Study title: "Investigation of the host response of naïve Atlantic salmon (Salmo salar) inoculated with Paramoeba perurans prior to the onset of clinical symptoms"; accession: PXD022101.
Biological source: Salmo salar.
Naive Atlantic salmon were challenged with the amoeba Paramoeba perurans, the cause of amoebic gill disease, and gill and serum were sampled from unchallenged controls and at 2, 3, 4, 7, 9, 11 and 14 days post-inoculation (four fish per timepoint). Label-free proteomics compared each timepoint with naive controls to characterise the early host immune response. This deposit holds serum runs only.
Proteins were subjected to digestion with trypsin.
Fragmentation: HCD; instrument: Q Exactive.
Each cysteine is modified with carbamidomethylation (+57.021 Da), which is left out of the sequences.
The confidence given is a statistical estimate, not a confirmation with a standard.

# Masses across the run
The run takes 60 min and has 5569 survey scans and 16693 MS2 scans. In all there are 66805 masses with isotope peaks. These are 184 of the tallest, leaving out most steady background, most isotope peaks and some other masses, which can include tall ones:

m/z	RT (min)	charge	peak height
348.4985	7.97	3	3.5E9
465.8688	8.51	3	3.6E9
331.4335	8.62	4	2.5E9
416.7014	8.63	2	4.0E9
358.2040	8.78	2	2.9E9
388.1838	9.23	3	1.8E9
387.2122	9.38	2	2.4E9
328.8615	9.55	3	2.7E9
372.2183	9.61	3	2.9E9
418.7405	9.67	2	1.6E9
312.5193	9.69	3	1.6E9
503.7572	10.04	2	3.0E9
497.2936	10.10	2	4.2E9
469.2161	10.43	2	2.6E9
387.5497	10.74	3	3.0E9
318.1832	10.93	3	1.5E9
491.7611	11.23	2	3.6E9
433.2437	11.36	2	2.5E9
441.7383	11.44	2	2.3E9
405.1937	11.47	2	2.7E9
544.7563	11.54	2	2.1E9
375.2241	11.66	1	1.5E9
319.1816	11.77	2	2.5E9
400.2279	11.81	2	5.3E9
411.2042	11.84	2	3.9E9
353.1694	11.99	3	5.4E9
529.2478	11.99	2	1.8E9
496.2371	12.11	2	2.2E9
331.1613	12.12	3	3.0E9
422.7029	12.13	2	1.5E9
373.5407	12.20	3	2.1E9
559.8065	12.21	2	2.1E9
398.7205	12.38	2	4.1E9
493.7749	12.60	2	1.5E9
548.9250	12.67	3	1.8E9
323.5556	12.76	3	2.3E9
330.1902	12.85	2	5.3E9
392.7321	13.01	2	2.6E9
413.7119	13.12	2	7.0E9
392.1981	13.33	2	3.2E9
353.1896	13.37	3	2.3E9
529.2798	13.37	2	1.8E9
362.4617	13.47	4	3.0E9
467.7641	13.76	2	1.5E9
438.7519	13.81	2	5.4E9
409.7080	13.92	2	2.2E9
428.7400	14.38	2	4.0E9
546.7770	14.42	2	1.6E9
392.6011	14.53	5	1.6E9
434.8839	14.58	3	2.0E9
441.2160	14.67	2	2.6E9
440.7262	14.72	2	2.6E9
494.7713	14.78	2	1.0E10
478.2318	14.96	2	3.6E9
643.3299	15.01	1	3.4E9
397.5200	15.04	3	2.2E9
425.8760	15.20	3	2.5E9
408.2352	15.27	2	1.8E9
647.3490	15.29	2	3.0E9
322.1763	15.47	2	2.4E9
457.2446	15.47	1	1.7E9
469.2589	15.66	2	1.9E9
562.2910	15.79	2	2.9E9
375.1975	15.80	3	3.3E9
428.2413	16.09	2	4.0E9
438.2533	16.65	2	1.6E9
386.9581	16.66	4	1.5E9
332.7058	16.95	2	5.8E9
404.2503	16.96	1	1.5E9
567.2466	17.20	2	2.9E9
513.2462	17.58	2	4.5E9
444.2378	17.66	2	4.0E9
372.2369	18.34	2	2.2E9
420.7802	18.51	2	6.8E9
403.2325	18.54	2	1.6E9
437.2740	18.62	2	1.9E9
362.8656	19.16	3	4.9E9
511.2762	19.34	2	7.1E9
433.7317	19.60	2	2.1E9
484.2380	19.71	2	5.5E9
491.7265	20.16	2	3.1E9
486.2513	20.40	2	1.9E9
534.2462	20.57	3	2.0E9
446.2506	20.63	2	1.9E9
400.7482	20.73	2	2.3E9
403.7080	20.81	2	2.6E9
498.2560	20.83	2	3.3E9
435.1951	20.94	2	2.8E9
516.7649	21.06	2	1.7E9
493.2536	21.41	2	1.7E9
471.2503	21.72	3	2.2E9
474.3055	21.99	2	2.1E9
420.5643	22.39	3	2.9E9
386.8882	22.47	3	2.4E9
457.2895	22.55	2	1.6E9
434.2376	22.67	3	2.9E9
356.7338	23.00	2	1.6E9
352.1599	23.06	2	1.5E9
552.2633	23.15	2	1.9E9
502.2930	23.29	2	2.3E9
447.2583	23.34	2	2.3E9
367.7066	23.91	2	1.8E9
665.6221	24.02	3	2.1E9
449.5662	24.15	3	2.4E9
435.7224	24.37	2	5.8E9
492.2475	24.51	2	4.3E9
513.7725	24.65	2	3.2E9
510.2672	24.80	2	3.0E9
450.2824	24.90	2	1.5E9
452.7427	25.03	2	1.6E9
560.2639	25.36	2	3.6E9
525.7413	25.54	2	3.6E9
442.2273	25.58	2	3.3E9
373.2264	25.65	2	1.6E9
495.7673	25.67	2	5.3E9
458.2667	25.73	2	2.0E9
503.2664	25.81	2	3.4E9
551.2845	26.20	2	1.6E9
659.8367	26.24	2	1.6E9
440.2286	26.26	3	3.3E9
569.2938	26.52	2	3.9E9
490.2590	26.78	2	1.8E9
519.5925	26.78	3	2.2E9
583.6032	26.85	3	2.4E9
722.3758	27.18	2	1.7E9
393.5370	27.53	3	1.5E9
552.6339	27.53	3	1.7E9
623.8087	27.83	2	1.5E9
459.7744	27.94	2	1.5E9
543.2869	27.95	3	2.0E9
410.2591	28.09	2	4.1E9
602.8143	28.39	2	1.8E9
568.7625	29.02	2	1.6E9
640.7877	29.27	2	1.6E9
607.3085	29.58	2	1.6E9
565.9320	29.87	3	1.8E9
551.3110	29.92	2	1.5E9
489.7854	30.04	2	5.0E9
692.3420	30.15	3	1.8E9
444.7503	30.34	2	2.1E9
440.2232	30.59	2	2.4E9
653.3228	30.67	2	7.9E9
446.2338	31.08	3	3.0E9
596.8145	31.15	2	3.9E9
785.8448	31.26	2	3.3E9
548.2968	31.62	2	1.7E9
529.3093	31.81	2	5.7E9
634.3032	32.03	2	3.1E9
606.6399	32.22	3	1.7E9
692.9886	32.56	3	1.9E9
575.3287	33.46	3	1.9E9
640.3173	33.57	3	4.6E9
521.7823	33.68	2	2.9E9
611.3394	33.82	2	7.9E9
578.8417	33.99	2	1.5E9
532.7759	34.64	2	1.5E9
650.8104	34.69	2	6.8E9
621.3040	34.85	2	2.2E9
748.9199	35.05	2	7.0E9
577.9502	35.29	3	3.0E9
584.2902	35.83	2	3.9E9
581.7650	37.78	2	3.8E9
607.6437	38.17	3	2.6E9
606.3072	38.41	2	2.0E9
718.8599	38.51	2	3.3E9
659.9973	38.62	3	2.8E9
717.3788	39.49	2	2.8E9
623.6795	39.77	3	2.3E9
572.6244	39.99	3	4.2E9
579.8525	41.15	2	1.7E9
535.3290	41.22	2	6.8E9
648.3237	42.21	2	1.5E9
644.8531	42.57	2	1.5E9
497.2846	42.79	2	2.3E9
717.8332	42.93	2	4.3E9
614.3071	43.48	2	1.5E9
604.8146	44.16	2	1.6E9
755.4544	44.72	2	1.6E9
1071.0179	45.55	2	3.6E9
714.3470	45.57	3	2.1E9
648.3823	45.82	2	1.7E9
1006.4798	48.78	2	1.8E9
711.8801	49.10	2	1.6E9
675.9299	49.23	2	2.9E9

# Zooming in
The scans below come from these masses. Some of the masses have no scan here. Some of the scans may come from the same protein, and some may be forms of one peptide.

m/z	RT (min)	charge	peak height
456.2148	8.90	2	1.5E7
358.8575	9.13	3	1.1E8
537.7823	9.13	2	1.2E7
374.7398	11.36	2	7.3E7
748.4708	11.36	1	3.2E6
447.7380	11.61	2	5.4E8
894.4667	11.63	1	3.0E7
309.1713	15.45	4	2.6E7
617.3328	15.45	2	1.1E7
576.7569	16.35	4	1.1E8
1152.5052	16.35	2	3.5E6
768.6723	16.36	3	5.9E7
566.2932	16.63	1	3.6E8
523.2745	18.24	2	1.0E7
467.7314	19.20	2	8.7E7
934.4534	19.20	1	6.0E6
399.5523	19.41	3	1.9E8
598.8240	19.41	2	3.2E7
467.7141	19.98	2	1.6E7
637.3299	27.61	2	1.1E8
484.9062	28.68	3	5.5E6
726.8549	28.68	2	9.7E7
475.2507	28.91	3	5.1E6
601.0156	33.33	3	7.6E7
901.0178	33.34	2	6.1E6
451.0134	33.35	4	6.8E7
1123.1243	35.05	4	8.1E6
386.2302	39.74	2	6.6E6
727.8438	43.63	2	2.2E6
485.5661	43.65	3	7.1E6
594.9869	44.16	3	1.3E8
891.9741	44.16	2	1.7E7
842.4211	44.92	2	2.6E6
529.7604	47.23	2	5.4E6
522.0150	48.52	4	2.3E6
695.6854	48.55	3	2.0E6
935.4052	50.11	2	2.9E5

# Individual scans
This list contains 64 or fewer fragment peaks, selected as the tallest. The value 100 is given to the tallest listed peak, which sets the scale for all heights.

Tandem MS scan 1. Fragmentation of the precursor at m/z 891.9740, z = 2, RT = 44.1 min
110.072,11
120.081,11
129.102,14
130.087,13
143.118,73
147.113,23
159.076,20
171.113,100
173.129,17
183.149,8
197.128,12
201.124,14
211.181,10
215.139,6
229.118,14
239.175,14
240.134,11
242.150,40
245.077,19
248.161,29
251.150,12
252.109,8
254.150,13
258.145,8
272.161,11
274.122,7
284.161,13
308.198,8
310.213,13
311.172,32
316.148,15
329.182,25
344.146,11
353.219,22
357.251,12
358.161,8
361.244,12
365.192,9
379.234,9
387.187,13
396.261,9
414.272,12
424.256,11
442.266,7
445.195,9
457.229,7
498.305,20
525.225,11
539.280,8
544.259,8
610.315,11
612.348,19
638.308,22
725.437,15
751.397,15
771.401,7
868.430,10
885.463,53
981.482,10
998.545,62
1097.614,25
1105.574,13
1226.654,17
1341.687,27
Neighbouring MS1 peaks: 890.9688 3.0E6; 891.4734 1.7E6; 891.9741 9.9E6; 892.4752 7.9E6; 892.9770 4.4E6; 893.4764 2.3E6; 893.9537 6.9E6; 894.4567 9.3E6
Top candidate: GLASLDEVICLNHITK
Confidence: 0.99
Protein: Thyroxine-binding globulin (LOC106585699, A0A1S3PJY5)
Fragment matches: {"imm H": 110.072, "y1-H2O": 129.102, "y1-NH3": 130.087, "a2": 143.118, "y1": 147.113, "int. AS": 159.076, "b2": 171.113, "int. SL-CO": 173.129, "int. IT-H2O": 197.128, "int. SL": 201.124, "int. IT": 215.139, "int. LD": 229.118, "b3": 242.150, "int. DE": 245.077, "y2": 248.161, "int. HI": 251.150, "int. NH": 252.109, "int. LAS-H2O": 254.150, "int. LAS": 272.161, "int. IC": 274.122, "b4-H2O": 311.172, "int. SLD": 316.148, "b4": 329.182, "int. DEV": 344.146, "int. LDE": 358.161, "y3": 361.244, "int. LNH": 365.192, "int. ASLD": 387.187, "a5": 414.272, "b5-H2O": 424.256, "b5": 442.266, "int. SLDE": 445.195, "int. LDEV": 457.229, "y4": 498.305, "int. CLNH": 525.225, "b6-H2O": 539.280, "y5": 612.348, "y6": 725.437, "y13++": 771.401, "y7-NH3": 868.430, "y7": 885.463, "y8": 998.545, "y9": 1097.614, "y10": 1226.654, "y11": 1341.687}

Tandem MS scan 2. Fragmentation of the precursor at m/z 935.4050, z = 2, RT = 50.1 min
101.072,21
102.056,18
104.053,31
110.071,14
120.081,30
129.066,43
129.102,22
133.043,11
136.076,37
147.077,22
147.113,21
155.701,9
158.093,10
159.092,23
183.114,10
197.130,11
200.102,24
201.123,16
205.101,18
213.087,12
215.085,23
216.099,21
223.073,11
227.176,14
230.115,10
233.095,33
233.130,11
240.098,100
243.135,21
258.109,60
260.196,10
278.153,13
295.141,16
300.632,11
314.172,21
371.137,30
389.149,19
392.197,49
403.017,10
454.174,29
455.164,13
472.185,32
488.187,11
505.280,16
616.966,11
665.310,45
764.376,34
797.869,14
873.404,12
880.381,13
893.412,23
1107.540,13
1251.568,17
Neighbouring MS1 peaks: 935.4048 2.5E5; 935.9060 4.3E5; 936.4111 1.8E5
Top candidate: EQMTESGDVEVCINMK
Confidence: 0.99
Protein: Complement C5 isoform X1 (c5, A0A1S3PRG9)
Fragment matches: {"imm Q": 101.072, "a1": 102.056, "imm M": 104.053, "y1-H2O": 129.102, "imm C(cam)": 133.043, "y1": 147.113, "int. MT-CO": 205.101, "int. MT-H2O": 215.085, "a2": 230.115, "int. MT": 233.095, "b2-H2O": 240.098, "b2": 258.109, "y2": 278.153, "b3-H2O": 371.137, "b3": 389.149, "y3": 392.197, "b4-H2O": 472.185, "y4": 505.280, "y5": 665.310, "y6": 764.376, "y7": 893.412, "y11": 1251.568}

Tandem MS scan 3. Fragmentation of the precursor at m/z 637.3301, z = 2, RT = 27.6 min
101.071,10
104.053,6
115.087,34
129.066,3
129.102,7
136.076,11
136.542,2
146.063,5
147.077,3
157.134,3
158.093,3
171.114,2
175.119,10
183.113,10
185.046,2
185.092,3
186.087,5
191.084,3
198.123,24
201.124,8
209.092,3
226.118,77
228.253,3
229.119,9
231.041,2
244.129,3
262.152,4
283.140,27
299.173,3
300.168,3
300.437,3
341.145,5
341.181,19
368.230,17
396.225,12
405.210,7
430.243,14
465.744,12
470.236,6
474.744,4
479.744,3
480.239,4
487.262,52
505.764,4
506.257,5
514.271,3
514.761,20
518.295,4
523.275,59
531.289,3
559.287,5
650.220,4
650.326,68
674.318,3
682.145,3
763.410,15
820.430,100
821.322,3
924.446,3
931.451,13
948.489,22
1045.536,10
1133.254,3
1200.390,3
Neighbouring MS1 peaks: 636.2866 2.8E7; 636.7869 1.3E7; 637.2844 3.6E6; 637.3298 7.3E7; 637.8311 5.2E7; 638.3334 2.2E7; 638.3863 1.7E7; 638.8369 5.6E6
Top candidate: LDPQGLYGPASR
Confidence: 0.99
Protein: Complement C5 isoform X1 (c5, A0A1S3PRG9)
Fragment matches: {"imm Q": 101.071, "imm Y": 136.076, "y1-NH3": 158.093, "int. GL": 171.114, "y1": 175.119, "int. QG": 186.087, "int. PQ-CO": 198.123, "a2": 201.124, "int. PQ": 226.118, "b2": 229.119, "y2": 262.152, "int. PQG": 283.140, "int. QGL": 299.173, "int. DPQ": 341.145, "int. PQGL": 396.225, "y4": 430.243, "y9-H2O++": 465.744, "y5-NH3": 470.236, "y9++": 474.744, "y5": 487.262, "y10-H2O++": 514.271, "y10-NH3++": 514.761, "y10++": 523.275, "int. PQGLY": 559.287, "y6": 650.326, "y7": 763.410, "y8": 820.430, "b9-NH3": 924.446, "y9": 948.489, "y10": 1045.536}

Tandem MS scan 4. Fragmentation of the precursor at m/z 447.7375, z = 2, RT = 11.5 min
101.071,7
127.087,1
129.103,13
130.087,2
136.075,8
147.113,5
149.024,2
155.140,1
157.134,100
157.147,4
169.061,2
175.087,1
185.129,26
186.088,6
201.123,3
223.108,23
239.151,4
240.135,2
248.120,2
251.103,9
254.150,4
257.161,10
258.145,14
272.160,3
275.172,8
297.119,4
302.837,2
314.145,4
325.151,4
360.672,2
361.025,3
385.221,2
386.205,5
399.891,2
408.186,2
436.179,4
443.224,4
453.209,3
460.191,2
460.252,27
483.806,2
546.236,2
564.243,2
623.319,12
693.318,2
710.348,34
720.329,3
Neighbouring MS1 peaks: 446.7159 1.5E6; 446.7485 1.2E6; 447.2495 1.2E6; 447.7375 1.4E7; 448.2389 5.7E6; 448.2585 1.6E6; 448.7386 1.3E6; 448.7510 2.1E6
Top candidate: ALSYGQQK
Confidence: 0.99
Protein: Complement C5 isoform X1 (c5, A0A1S3PRG9)
Fragment matches: {"imm Q": 101.071, "y1-H2O": 129.103, "y1-NH3": 130.087, "imm Y": 136.075, "y1": 147.113, "a2": 157.134, "b2": 185.129, "int. GQ": 186.088, "int. LS": 201.123, "int. SY-CO": 223.108, "int. SY": 251.103, "b3-H2O": 254.150, "y2-H2O": 257.161, "y2-NH3": 258.145, "b3": 272.160, "y2": 275.172, "int. GQQ": 314.145, "y3-H2O": 385.221, "y3-NH3": 386.205, "y4-NH3": 443.224, "y4": 460.252, "y5": 623.319, "y6-NH3": 693.318, "y6": 710.348}

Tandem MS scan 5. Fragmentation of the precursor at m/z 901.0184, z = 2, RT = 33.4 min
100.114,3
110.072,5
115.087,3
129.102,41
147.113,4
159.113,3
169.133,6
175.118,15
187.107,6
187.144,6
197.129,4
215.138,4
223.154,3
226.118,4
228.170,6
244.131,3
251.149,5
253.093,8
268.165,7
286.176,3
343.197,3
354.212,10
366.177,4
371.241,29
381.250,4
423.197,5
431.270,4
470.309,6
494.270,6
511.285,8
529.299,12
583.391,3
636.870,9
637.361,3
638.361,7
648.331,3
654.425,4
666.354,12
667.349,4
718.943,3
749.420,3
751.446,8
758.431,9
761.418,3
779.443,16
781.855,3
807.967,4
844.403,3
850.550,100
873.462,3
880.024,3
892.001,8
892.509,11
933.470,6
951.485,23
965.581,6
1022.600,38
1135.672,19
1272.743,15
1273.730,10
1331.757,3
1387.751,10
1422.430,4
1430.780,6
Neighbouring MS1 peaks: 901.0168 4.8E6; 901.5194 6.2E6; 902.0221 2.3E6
Top candidate: VSVKDHLGDPVALVPVR
Confidence: 0.99
Protein: Complement C5 isoform X1 (c5, A0A1S3PRG9)
Fragment matches: {"imm H": 110.072, "a2": 159.113, "int. PV-CO": 169.133, "y1": 175.118, "b2": 187.107, "int. PV": 197.129, "int. HL-CO": 223.154, "int. VK": 228.170, "int. KD": 244.131, "int. HL": 251.149, "int. DH": 253.093, "b3-H2O": 268.165, "b3": 286.176, "int. VKD": 343.197, "y3-NH3": 354.212, "int. DHL": 366.177, "y3": 371.241, "int. PVAL": 381.250, "int. DHLG": 423.197, "y4": 470.309, "int. KDHL": 494.270, "b5-H2O": 511.285, "b5": 529.299, "y5": 583.391, "y12++": 636.870, "a6": 638.361, "y6": 654.425, "b6": 666.354, "y14-H2O++": 749.420, "a7": 751.446, "y14++": 758.431, "b7-H2O": 761.418, "b7": 779.443, "y15++": 807.967, "y8": 850.550, "prec-H2O++": 892.001, "prec-NH3++": 892.509, "b9-H2O": 933.470, "b9": 951.485, "y9": 965.581, "y10": 1022.600, "y11": 1135.672, "y12": 1272.743, "b13": 1331.757, "y13": 1387.751, "b14": 1430.780}

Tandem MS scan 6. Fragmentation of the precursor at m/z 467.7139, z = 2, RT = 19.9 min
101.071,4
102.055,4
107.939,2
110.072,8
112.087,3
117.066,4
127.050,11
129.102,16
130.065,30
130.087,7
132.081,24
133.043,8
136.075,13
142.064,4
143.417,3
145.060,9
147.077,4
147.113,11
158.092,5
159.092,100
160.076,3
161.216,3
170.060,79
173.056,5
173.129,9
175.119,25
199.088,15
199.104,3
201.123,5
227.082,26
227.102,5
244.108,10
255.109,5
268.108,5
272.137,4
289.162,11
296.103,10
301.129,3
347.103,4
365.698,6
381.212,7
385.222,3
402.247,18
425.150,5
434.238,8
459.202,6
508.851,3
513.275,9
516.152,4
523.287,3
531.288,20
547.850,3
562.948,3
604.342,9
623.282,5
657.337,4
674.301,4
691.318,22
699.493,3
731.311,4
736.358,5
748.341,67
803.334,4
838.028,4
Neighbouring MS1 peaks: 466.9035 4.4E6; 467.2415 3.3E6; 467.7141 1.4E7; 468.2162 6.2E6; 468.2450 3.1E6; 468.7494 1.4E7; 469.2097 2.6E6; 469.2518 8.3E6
Top candidate: WGCELNR
Confidence: 0.99
Protein: Uncharacterized protein LOC106587700 (LOC106587700, A0A1S3PVP1)
Fragment matches: {"imm E": 102.055, "imm R-NH3": 112.087, "imm C(cam)": 133.043, "y1-NH3": 158.092, "imm W": 159.092, "y1": 175.119, "b2": 244.108, "y2-NH3": 272.137, "y2": 289.162, "int. GCE": 347.103, "y3-NH3": 385.222, "y3": 402.247, "prec-NH3++": 459.202, "y4-H2O": 513.275, "y4": 531.288, "y5": 691.318, "y6-NH3": 731.311, "y6": 748.341}

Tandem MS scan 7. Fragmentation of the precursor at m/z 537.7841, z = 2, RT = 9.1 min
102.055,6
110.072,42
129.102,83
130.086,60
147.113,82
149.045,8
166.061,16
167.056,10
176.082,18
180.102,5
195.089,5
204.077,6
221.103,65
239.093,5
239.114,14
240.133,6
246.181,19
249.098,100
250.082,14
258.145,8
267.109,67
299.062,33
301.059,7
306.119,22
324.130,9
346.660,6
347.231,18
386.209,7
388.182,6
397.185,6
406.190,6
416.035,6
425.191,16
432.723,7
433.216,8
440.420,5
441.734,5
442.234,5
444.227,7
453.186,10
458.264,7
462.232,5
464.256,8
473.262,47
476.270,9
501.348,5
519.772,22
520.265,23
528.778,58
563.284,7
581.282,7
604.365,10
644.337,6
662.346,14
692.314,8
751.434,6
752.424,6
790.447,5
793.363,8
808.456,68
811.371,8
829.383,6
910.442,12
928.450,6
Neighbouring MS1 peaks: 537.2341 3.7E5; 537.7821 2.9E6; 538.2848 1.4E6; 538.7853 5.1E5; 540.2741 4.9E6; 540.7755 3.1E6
Top candidate: EHGFKETVK
Confidence: 0.99
Protein: Beta-2-glycoprotein 1 (APOH, C0H7U1)
Fragment matches: {"a1": 102.055, "imm H": 110.072, "y1-H2O": 129.102, "y1-NH3": 130.086, "y1": 147.113, "int. HG": 195.089, "a2": 239.114, "int. KE-H2O": 240.133, "y2": 246.181, "b2-H2O": 249.098, "int. KE": 258.145, "b2": 267.109, "b3-H2O": 306.119, "b3": 324.130, "y3": 347.231, "b7-H2O++": 406.190, "b4-H2O": 453.186, "y4-H2O": 458.264, "int. GFKE": 462.232, "y8-H2O++": 464.256, "y8++": 473.262, "y4": 476.270, "prec-H2O++": 528.778, "b5-H2O": 581.282, "y5": 604.365, "y6": 751.434, "y7-H2O": 790.447, "y7": 808.456, "b7-H2O": 811.371, "b7": 829.383, "b8-H2O": 910.442, "b8": 928.450}

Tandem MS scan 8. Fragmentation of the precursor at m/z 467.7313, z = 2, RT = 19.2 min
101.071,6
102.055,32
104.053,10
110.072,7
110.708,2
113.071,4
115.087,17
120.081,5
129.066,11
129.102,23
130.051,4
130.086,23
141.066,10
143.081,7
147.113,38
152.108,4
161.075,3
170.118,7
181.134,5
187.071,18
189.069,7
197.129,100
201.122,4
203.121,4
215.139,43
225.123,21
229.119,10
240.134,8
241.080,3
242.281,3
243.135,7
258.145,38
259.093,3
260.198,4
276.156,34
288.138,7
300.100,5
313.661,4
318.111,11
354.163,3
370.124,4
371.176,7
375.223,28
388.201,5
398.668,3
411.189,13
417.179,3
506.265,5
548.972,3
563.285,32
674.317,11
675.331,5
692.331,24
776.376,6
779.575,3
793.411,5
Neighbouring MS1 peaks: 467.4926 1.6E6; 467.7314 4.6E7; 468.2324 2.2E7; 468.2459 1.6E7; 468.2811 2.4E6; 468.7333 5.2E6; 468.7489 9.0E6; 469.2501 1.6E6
Top candidate: ELEGMVEK
Confidence: 0.99
Protein: Complement C5 isoform X1 (c5, A0A1S3PRG9)
Fragment matches: {"a1": 102.055, "imm M": 104.053, "y1-H2O": 129.102, "y1-NH3": 130.086, "y1": 147.113, "int. GM-CO": 161.075, "int. EG": 187.071, "int. GM": 189.069, "int. VE-CO": 201.122, "a2": 215.139, "b2-H2O": 225.123, "int. VE": 229.119, "b2": 243.135, "y2-H2O": 258.145, "y2": 276.156, "int. GMV": 288.138, "int. EGM-H2O": 300.100, "int. EGM": 318.111, "b3-H2O": 354.163, "y3": 375.223, "b4-H2O": 411.189, "int. EGMV": 417.179, "y4": 506.265, "y5": 563.285, "y6-H2O": 674.317, "y6": 692.331}

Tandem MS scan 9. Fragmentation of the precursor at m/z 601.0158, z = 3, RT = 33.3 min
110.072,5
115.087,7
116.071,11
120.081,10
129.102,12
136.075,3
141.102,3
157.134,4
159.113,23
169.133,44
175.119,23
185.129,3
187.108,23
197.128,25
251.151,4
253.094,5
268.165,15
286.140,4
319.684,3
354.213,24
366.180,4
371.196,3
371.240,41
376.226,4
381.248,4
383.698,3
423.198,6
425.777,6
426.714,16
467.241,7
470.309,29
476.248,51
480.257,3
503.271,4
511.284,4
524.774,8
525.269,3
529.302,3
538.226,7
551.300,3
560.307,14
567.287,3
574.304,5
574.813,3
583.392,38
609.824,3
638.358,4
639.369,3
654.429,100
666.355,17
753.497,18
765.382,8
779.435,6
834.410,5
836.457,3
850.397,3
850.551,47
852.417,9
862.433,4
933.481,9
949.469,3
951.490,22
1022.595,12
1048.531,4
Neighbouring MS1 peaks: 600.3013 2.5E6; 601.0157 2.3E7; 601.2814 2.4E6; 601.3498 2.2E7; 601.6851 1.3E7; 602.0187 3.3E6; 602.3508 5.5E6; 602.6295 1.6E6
Same neutral mass as scan 5, in a different charge state and at about the same time. Shared peaks include scan 5's b9, y1, y3, y4, y5, y6, y8 and y10.
Top candidate: VSVKDHLGDPVALVPVR
Confidence: 0.99
Protein: Complement C5 isoform X1 (c5, A0A1S3PRG9)
Fragment matches: {"imm H": 110.072, "int. AL-CO": 157.134, "a2": 159.113, "int. PV-CO": 169.133, "y1": 175.119, "int. AL": 185.129, "b2": 187.108, "int. PV": 197.128, "int. HL": 251.151, "int. DH": 253.094, "b3-H2O": 268.165, "int. LGD": 286.140, "y3-NH3": 354.213, "y3": 371.240, "int. PVAL": 381.248, "int. DHLG": 423.198, "y8++": 425.777, "b9-H2O++": 467.241, "y4": 470.309, "b9++": 476.248, "int. VKDH": 480.257, "b5-H2O": 511.284, "b10++": 524.774, "b5": 529.302, "b11++": 574.304, "y5": 583.392, "b12++": 609.824, "a6": 638.358, "y6": 654.429, "b6": 666.355, "y7": 753.497, "b7": 779.435, "b8": 836.457, "y8": 850.551, "b9-H2O": 933.481, "b9": 951.490, "y10": 1022.595, "b10": 1048.531}

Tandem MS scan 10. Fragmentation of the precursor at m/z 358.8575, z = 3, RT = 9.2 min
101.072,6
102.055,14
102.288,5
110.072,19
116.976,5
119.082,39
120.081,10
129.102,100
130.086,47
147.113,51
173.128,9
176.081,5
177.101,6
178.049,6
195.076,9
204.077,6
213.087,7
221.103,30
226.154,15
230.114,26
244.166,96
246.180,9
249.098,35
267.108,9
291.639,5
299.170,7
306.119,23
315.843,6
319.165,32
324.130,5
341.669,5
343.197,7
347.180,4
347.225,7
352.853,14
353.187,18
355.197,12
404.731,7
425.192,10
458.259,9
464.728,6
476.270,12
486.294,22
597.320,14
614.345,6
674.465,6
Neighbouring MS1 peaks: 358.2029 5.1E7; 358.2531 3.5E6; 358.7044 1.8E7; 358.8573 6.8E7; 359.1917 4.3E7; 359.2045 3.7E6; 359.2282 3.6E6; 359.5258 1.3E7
The same neutral mass as scan 7, in a different charge state and at about the same time. Recurring here: scan 7's b2, b3, y1, y2, y3 and y4.
Top candidate: EHGFKETVK
Confidence: 0.99
Protein: Beta-2-glycoprotein 1 (APOH, C0H7U1)
Fragment matches: {"a1": 102.055, "imm H": 110.072, "imm F": 120.081, "y1-H2O": 129.102, "y1-NH3": 130.086, "y1": 147.113, "y2": 246.180, "b2-H2O": 249.098, "b2": 267.108, "b5-NH3++": 291.639, "b3-H2O": 306.119, "y8+++": 315.843, "b3": 324.130, "y3": 347.225, "prec-H2O+++": 352.853, "prec-H2O+++ M+1": 353.187, "y7++": 404.731, "y4-H2O": 458.259, "b8++": 464.728, "y4": 476.270}

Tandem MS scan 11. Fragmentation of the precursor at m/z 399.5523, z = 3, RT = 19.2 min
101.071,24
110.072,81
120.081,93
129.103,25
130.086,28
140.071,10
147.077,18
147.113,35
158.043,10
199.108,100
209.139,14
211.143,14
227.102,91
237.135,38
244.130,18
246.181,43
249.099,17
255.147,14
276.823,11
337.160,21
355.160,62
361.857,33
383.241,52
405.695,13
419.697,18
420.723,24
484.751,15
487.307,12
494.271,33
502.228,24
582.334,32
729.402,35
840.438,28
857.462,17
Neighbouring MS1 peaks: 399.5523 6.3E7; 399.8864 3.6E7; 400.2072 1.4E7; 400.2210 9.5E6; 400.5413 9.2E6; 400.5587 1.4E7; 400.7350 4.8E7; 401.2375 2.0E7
Top candidate: IPEQFAQHVK
Confidence: 0.99
Protein: Complement C5 isoform X1 (c5, A0A1S3PRG9)
Fragment matches: {"imm Q": 101.071, "imm H": 110.072, "imm F": 120.081, "y1-H2O": 129.103, "y1-NH3": 130.086, "y1": 147.113, "int. PE-CO": 199.108, "int. HV-CO": 209.139, "b2": 211.143, "int. PE": 227.102, "int. HV": 237.135, "y2": 246.181, "int. AQH": 337.160, "int. PEQ": 355.160, "y9+++": 361.857, "y3": 383.241, "y7-NH3++": 420.723, "y8-H2O++": 484.751, "y4-NH3": 494.271, "int. PEQF": 502.228, "y5": 582.334, "y6": 729.402, "y7-NH3": 840.438, "y7": 857.462}

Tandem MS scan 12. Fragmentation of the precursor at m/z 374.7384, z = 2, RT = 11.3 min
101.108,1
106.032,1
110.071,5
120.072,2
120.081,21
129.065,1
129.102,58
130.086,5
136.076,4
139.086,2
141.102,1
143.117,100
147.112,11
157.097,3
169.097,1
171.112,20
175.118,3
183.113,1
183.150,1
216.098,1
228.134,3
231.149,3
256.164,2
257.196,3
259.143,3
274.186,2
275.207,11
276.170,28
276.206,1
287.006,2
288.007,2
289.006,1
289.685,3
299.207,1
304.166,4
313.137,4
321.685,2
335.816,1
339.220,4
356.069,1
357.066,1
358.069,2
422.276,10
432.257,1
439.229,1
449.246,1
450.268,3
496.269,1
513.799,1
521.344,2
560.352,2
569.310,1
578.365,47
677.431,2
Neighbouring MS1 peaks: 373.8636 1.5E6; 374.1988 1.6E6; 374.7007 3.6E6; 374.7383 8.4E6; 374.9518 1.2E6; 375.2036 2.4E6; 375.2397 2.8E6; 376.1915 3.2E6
Top candidate: AVGVFKK
Confidence: 0.99
Protein: Complement C5 isoform X1 (c5, A0A1S3PRG9)
Fragment matches: {"imm K": 101.108, "imm F": 120.081, "y1-H2O": 129.102, "y1-NH3": 130.086, "a2": 143.117, "y1": 147.112, "int. VG": 157.097, "b2": 171.112, "b3": 228.134, "int. VGV": 256.164, "y2-H2O": 257.196, "y2": 275.207, "int. FK": 276.170, "y5++": 289.685, "int. GVF": 304.166, "y6++": 339.220, "y3": 422.276, "int. GVFK": 432.257, "y4": 521.344, "y5": 578.365, "y6": 677.431}

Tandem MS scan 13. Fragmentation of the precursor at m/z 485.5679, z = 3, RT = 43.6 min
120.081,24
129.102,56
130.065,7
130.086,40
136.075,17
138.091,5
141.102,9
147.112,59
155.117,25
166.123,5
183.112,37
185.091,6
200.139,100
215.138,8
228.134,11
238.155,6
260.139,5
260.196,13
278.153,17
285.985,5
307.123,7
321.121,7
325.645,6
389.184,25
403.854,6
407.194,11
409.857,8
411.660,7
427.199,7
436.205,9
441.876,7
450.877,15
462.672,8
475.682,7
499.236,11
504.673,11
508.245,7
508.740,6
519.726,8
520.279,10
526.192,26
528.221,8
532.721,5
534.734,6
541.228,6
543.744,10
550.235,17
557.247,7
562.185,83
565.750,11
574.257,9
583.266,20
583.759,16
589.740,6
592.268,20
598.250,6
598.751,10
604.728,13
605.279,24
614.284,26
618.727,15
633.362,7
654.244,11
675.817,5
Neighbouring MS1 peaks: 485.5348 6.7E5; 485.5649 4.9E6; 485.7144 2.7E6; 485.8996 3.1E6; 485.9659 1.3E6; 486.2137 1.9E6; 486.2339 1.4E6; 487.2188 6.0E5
Top candidate: NLPDSLTTWEIK, carrying a potassium ion in place of a proton (+37.956 Da) at an undetermined site
Confidence: 0.90
Protein: Complement C5 isoform X1 (c5, A0A1S3PRG9)
Fragment matches: {"y1-H2O": 129.102, "y1-NH3": 130.086, "y1": 147.112, "a2": 200.139, "b2": 228.134, "y2": 260.196, "int. TTW": 389.184, "y10+++": 409.857, "y8-H2O++": 499.236, "y8++": 508.245, "y9-NH3++": 557.247, "y10-H2O++": 605.279, "y10++": 614.284}

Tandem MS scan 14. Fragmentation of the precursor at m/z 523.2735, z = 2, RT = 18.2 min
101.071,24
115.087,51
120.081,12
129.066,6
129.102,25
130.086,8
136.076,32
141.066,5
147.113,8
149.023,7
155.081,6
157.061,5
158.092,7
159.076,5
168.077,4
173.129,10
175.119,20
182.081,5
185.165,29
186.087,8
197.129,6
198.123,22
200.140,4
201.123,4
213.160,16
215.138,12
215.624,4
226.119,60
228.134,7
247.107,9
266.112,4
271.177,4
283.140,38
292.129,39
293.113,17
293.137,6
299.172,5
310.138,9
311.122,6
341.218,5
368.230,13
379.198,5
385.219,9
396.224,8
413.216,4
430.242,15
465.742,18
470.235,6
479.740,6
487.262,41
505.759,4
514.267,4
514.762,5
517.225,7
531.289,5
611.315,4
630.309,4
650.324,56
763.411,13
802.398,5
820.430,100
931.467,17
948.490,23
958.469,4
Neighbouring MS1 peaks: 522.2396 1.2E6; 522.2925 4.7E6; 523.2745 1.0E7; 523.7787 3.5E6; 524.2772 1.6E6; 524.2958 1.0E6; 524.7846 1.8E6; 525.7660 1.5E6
Compared with scan 3, the neutral mass is about 228.11 Da lighter. The peaks in common include scan 3's y1, y4, y5, y6, y7, y8 and y9.
Top candidate: PQGLYGPASR
Confidence: 0.99
Protein: Complement C5 isoform X1 (c5, A0A1S3PRG9)
Fragment matches: {"imm Q": 101.071, "imm Y": 136.076, "int. AS-H2O": 141.066, "int. GP": 155.081, "y1-NH3": 158.092, "int. AS": 159.076, "y1": 175.119, "int. QG": 186.087, "a2": 198.123, "b2": 226.119, "b3-NH3": 266.112, "b3": 283.140, "int. QGL": 299.172, "a4": 368.230, "b4-NH3": 379.198, "b4": 396.224, "y4-NH3": 413.216, "y4": 430.242, "y9-H2O++": 465.742, "y5-NH3": 470.235, "y5": 487.262, "prec-H2O++": 514.267, "prec-NH3++": 514.762, "y6": 650.324, "y7": 763.411, "y8": 820.430, "y9-NH3": 931.467, "y9": 948.490}

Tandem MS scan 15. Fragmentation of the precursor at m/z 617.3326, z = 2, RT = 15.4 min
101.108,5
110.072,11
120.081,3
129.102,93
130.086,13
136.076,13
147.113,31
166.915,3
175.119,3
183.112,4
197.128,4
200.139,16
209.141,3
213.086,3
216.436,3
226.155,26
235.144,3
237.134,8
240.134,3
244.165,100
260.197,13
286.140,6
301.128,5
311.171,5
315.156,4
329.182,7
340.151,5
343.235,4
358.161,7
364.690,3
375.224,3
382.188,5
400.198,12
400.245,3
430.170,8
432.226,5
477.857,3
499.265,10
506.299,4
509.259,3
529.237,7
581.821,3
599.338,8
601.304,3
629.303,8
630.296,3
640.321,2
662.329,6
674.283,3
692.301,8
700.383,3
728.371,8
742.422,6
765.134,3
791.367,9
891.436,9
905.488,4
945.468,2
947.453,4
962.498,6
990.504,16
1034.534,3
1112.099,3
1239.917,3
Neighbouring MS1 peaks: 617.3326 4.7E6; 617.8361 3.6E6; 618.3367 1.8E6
Top candidate: AKEYHVYVPK
Confidence: 0.99
Protein: Thyroxine-binding globulin (LOC106585699, A0A1S3PJY5)
Fragment matches: {"imm K": 101.108, "imm H": 110.072, "y1-H2O": 129.102, "y1-NH3": 130.086, "imm Y": 136.076, "y1": 147.113, "b2-NH3": 183.112, "int. VP": 197.128, "b2": 200.139, "int. HV-CO": 209.141, "y2-H2O": 226.155, "int. HV": 237.134, "y2": 244.165, "int. YH": 301.128, "b3-H2O": 311.171, "b5++": 315.156, "b3": 329.182, "y3": 343.235, "b6++": 364.690, "int. YHV": 400.198, "int. EYH": 430.170, "int. HVYV": 499.265, "y4": 506.299, "y8-NH3++": 509.259, "int. EYHV": 529.237, "y9++": 581.821, "b5": 629.303, "b6": 728.371, "y6": 742.422, "b7": 891.436, "y7": 905.488, "b8": 990.504, "y8": 1034.534}

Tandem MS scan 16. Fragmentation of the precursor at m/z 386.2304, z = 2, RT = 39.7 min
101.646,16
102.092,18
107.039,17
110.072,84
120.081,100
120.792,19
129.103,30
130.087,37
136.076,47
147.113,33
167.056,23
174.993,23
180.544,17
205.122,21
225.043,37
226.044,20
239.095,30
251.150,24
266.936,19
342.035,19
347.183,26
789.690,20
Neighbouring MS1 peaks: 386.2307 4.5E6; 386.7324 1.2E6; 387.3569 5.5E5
Top candidate: unassigned

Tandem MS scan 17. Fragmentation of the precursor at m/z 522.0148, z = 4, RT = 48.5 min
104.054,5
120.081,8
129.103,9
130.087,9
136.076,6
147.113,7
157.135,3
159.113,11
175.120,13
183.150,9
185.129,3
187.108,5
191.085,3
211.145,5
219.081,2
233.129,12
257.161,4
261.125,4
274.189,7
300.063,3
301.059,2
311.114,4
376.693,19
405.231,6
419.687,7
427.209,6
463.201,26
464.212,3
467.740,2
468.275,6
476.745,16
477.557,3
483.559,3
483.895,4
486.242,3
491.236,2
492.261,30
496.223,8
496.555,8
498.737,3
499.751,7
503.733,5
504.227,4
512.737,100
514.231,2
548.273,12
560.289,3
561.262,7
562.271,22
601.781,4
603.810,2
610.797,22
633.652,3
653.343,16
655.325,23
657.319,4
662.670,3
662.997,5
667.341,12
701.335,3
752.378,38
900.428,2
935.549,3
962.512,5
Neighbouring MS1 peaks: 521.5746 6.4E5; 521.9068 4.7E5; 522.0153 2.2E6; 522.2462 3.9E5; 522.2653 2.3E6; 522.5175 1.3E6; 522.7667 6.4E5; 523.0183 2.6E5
Top candidate: VSVTQAVSVDVPLPYSMVR with a calcium ion in place of two protons (+37.947 Da) (unlocalised)
Confidence: 0.90
Protein: Complement C5 isoform X1 (c5, A0A1S3PRG9)
Fragment matches: {"imm M": 104.054, "imm Y": 136.076, "a2": 159.113, "y1": 175.120, "b2": 187.108, "y2-NH3": 257.161, "y2": 274.189, "y6++": 376.693, "y3": 405.231, "y4": 492.261, "y5": 655.325, "y11++": 657.319, "y6": 752.378, "y8": 962.512}

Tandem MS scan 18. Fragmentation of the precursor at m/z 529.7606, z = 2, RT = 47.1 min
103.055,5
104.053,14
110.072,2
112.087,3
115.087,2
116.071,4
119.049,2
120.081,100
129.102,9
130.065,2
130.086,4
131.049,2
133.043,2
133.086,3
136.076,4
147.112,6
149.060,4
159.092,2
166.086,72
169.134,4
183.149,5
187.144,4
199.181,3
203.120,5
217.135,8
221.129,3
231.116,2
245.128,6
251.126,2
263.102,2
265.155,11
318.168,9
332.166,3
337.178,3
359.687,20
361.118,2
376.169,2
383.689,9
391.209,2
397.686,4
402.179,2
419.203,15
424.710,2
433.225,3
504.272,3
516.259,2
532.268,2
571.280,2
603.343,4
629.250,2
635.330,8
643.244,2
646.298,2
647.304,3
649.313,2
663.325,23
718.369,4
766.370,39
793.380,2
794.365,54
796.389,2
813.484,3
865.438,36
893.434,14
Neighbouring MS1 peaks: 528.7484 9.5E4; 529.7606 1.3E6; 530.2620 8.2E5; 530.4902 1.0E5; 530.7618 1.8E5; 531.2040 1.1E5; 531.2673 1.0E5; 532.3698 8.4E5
Top candidate: FDRPFMVF
Confidence: 0.99
Protein: Thyroxine-binding globulin (LOC106585699, A0A1S3PJY5)
Fragment matches: {"imm M": 104.053, "imm R-NH3": 112.087, "imm F": 120.081, "y1": 166.086, "int. MV-CO": 203.120, "int. PF-CO": 217.135, "int. MV": 231.116, "int. PF": 245.128, "b2": 263.102, "y2": 265.155, "b5++": 332.166, "int. PFM": 376.169, "a3": 391.209, "b6++": 397.686, "b3-NH3": 402.179, "b3": 419.203, "b4": 516.259, "int. RPFM": 532.268, "a5": 635.330, "b5-NH3": 646.298, "b5": 663.325, "a6": 766.370, "b6": 794.365, "a7": 865.438, "b7": 893.434}

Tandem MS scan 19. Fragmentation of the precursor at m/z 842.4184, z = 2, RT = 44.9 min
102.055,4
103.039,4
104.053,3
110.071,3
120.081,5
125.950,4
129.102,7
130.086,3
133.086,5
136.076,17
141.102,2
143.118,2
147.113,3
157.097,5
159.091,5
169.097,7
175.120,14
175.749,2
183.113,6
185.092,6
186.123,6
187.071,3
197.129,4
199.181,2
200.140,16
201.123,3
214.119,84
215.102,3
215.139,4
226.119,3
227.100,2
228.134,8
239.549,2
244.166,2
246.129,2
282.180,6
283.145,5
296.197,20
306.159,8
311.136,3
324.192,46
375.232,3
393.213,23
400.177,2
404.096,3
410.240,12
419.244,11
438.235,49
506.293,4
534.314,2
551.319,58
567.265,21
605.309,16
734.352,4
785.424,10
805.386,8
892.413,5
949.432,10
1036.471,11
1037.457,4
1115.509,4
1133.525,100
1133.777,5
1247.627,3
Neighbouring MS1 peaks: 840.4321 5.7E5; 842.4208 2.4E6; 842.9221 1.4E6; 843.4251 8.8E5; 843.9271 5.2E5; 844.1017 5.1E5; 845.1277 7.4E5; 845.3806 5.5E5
Top candidate: (pyro)-QLVNLPSGSAEGEIMR
Confidence: 0.99
Protein: Complement C5 isoform X1 (c5, A0A1S3PRG9)
Fragment matches: {"imm E": 102.055, "imm M": 104.053, "int. PS-CO": 157.097, "y1": 175.120, "int. PS": 185.092, "int. VN-CO": 186.123, "int. EG": 187.071, "a2": 197.129, "int. NL-CO": 200.140, "int. VN": 214.119, "int. NL": 228.134, "a3": 296.197, "y2": 306.159, "b3": 324.192, "a4": 410.240, "y3": 419.244, "b4": 438.235, "b5": 551.319, "y11++": 567.265, "y5": 605.309, "y6": 734.352, "y7": 805.386, "y8": 892.413, "y9": 949.432, "y10": 1036.471, "y11-H2O": 1115.509, "y11": 1133.525}

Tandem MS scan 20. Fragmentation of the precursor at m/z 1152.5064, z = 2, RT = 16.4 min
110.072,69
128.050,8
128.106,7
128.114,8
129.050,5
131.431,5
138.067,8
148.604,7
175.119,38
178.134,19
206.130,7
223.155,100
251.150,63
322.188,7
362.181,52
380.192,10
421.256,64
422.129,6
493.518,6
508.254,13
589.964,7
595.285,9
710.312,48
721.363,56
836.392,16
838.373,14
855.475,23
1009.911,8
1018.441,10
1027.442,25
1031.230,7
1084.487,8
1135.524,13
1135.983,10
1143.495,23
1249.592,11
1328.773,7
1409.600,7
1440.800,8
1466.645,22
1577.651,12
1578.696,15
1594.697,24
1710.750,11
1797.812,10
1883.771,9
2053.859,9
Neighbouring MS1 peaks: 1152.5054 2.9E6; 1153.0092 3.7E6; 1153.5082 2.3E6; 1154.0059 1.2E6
Top candidate: HIEQSDQGCGGGGGKDNADVFR
Confidence: 0.99
Protein: Complement C5 isoform X1 (c5, A0A1S3PRG9)
Fragment matches: {"imm H": 110.072, "y1": 175.119, "a2": 223.155, "b2": 251.150, "y2": 322.188, "b3-H2O": 362.181, "b3": 380.192, "y3": 421.256, "b4": 508.254, "b5": 595.285, "b6": 710.312, "y6": 721.363, "y7": 836.392, "b7": 838.373, "y20-H2O++": 1018.441, "y20++": 1027.442, "prec-H2O++": 1143.495, "y13": 1249.592, "y15": 1466.645, "y16": 1594.697, "b19": 1883.771, "y20": 2053.859}

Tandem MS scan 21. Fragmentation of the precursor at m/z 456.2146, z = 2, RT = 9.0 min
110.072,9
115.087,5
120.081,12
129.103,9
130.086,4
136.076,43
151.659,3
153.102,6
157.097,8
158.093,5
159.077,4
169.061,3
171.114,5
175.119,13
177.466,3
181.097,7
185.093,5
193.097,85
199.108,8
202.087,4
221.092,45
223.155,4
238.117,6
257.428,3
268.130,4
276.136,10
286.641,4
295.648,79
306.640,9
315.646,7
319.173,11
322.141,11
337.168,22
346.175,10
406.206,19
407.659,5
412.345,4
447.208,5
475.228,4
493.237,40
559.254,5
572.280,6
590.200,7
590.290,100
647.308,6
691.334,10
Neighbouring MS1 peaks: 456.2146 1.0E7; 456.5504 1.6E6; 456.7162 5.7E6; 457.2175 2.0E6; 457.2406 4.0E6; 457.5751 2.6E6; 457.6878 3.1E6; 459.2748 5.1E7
Top candidate: GYTPSSGSR
Confidence: 0.99
Protein: Beta-2-glycoprotein 1 (APOH, C0H7U1)
Fragment matches: {"imm Y": 136.076, "int. PS-CO": 157.097, "y1-NH3": 158.093, "int. TP-CO": 171.114, "y1": 175.119, "int. TP-H2O": 181.097, "int. PS": 185.093, "a2": 193.097, "int. TP": 199.108, "b2": 221.092, "y5-H2O++": 238.117, "y6-H2O++": 286.641, "y6++": 295.648, "y3": 319.173, "b3": 322.141, "y7-H2O++": 337.168, "y7++": 346.175, "y4": 406.206, "prec-H2O++": 447.208, "y5-H2O": 475.228, "y5": 493.237, "y6-H2O": 572.280, "y6": 590.290, "y7": 691.334}

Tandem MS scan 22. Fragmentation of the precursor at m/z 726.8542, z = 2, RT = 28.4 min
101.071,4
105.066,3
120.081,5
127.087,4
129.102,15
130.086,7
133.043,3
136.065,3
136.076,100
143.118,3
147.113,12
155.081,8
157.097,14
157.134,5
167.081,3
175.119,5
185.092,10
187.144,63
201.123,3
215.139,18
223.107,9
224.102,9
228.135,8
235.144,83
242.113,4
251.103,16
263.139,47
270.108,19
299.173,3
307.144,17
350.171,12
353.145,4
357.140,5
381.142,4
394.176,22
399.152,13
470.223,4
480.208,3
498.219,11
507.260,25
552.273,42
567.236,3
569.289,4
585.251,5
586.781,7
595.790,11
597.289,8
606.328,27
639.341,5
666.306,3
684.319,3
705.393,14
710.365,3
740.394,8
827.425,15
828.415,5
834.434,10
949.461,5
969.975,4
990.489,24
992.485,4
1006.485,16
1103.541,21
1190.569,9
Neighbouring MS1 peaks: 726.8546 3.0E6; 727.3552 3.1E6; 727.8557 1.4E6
Top candidate: VYSPGDEVVLSCK
Confidence: 0.99
Protein: Beta-2-glycoprotein 1 (APOH, C0H7U1)
Fragment matches: {"int. PG-CO": 127.087, "y1-H2O": 129.102, "y1-NH3": 130.086, "imm C(cam)": 133.043, "imm Y": 136.076, "y1": 147.113, "int. PG": 155.081, "int. SP-CO": 157.097, "int. SP-H2O": 167.081, "int. SP": 185.092, "int. LS": 201.123, "int. YS-CO": 223.107, "int. SPG-H2O": 224.102, "a2": 235.144, "int. SPG": 242.113, "int. YS": 251.103, "b2": 263.139, "int. PGD": 270.108, "y2": 307.144, "b3": 350.171, "int. SPGD": 357.140, "y3": 394.176, "int. PGDE": 399.152, "int. PGDEV": 498.219, "y4": 507.260, "y10++": 552.273, "y11-H2O++": 586.781, "y11++": 595.790, "int. PGDEVV": 597.289, "y5": 606.328, "y6": 705.393, "y7": 834.434, "y8": 949.461, "y9": 1006.485, "y10": 1103.541, "y11": 1190.569}

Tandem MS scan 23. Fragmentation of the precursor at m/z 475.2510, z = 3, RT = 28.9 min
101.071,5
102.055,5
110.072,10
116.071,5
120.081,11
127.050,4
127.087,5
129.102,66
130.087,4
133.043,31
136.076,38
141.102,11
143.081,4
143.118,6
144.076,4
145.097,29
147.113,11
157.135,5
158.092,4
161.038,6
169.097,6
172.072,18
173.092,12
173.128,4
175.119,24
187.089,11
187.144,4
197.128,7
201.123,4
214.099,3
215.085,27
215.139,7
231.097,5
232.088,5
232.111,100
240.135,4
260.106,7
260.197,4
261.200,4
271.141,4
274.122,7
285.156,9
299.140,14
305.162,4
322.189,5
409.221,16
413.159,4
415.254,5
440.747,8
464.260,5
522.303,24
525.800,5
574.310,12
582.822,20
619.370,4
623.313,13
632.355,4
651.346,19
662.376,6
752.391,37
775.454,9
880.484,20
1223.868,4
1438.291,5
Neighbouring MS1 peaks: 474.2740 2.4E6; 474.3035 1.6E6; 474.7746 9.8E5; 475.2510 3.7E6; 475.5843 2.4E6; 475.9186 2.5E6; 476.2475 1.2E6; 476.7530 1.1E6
Top candidate: CVNGLKTELSFR
Confidence: 0.99
Protein: Complement C5 isoform X1 (c5, A0A1S3PRG9)
Fragment matches: {"imm E": 102.055, "imm F": 120.081, "a1": 133.043, "int. NG-CO": 144.076, "y1-NH3": 158.092, "int. NG": 172.072, "int. LS-CO": 173.128, "y1": 175.119, "int. LS": 201.123, "int. TE": 231.097, "a2": 232.111, "b2": 260.106, "int. VNG": 271.141, "int. NGL": 285.156, "y2-NH3": 305.162, "y2": 322.189, "y3": 409.221, "b4-H2O": 413.159, "y7++": 440.747, "y4": 522.303, "y9++": 525.800, "y10-NH3++": 574.310, "y10++": 582.822, "y11++": 632.355, "y5": 651.346, "y6": 752.391, "y7": 880.484}

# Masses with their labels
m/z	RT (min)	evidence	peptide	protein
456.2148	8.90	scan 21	GYTPSSGSR	APOH
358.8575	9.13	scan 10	EHGFKETVK	APOH
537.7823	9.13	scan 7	EHGFKETVK	APOH
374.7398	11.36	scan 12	AVGVFKK	Complement C5 isoform X1 (A0A1S3PRG9)
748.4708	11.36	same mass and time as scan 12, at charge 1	AVGVFKK	Complement C5 isoform X1 (A0A1S3PRG9)
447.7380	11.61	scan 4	ALSYGQQK	Complement C5 isoform X1 (A0A1S3PRG9)
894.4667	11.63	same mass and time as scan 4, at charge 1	ALSYGQQK	Complement C5 isoform X1 (A0A1S3PRG9)
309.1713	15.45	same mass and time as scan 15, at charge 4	AKEYHVYVPK	Thyroxine-binding globulin (A0A1S3PJY5)
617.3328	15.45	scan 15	AKEYHVYVPK	Thyroxine-binding globulin (A0A1S3PJY5)
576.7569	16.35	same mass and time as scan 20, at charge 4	HIEQSDQGCGGGGGKDNADVFR	Complement C5 isoform X1 (A0A1S3PRG9)
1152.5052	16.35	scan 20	HIEQSDQGCGGGGGKDNADVFR	Complement C5 isoform X1 (A0A1S3PRG9)
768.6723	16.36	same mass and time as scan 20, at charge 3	HIEQSDQGCGGGGGKDNADVFR	Complement C5 isoform X1 (A0A1S3PRG9)
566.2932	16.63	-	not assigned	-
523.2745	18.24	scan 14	PQGLYGPASR	Complement C5 isoform X1 (A0A1S3PRG9)
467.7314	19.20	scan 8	ELEGMVEK	Complement C5 isoform X1 (A0A1S3PRG9)
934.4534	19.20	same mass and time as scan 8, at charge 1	ELEGMVEK	Complement C5 isoform X1 (A0A1S3PRG9)
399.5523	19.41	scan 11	IPEQFAQHVK	Complement C5 isoform X1 (A0A1S3PRG9)
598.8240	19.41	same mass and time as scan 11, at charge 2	IPEQFAQHVK	Complement C5 isoform X1 (A0A1S3PRG9)
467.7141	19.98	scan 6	WGCELNR	Uncharacterized protein LOC106587700 (A0A1S3PVP1)
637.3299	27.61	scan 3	LDPQGLYGPASR	Complement C5 isoform X1 (A0A1S3PRG9)
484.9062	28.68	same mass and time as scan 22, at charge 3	VYSPGDEVVLSCK	APOH
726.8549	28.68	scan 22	VYSPGDEVVLSCK	APOH
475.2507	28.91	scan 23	CVNGLKTELSFR	Complement C5 isoform X1 (A0A1S3PRG9)
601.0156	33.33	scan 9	VSVKDHLGDPVALVPVR	Complement C5 isoform X1 (A0A1S3PRG9)
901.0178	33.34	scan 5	VSVKDHLGDPVALVPVR	Complement C5 isoform X1 (A0A1S3PRG9)
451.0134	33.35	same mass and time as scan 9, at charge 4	VSVKDHLGDPVALVPVR	Complement C5 isoform X1 (A0A1S3PRG9)
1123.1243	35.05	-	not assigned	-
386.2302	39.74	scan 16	not assigned	-
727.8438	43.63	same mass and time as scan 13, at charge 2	NLPDSLTTWEIK with a potassium ion in place of a proton (+37.956 Da); the site is not settled	Complement C5 isoform X1 (A0A1S3PRG9)
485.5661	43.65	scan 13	NLPDSLTTWEIK with a potassium ion in place of a proton (+37.956 Da); the site is not settled	Complement C5 isoform X1 (A0A1S3PRG9)
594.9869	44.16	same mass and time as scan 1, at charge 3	GLASLDEVICLNHITK	Thyroxine-binding globulin (A0A1S3PJY5)
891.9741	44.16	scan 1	GLASLDEVICLNHITK	Thyroxine-binding globulin (A0A1S3PJY5)
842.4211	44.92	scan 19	(pyro)-QLVNLPSGSAEGEIMR	Complement C5 isoform X1 (A0A1S3PRG9)
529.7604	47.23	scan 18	FDRPFMVF	Thyroxine-binding globulin (A0A1S3PJY5)
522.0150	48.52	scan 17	VSVTQAVSVDVPLPYSMVR with a calcium ion in place of two protons (+37.947 Da) (unlocalised)	Complement C5 isoform X1 (A0A1S3PRG9)
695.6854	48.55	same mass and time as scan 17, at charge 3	VSVTQAVSVDVPLPYSMVR and a calcium ion in place of two protons (+37.947 Da), position not fixed by the fragments	Complement C5 isoform X1 (A0A1S3PRG9)
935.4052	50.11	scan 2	EQMTESGDVEVCINMK	Complement C5 isoform X1 (A0A1S3PRG9)

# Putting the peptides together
- Scans 1, 15 and 18: 3 peptides of Thyroxine-binding globulin (LOC106585699, A0A1S3PJY5). These scans cover residues 362-377, 384-393 and 471-478 of its 499 residues.
- Scans 2, 3, 4, 5, 8, 9, 11, 12, 13, 14, 17, 19, 20 and 23: 13 peptides of Complement C5 isoform X1 (c5, A0A1S3PRG9). These scans cover residues 106-115, 286-301, 312-319, 371-387, 571-582, 630-651, 682-689, 797-815, 829-847, 959-970 and 1014-1029 of its 1692 residues.
- Scans 7, 10, 21 and 22: 3 peptides of Beta-2-glycoprotein 1 (APOH, C0H7U1). These scans cover residues 42-54, 56-64 and 225-233 of its 350 residues.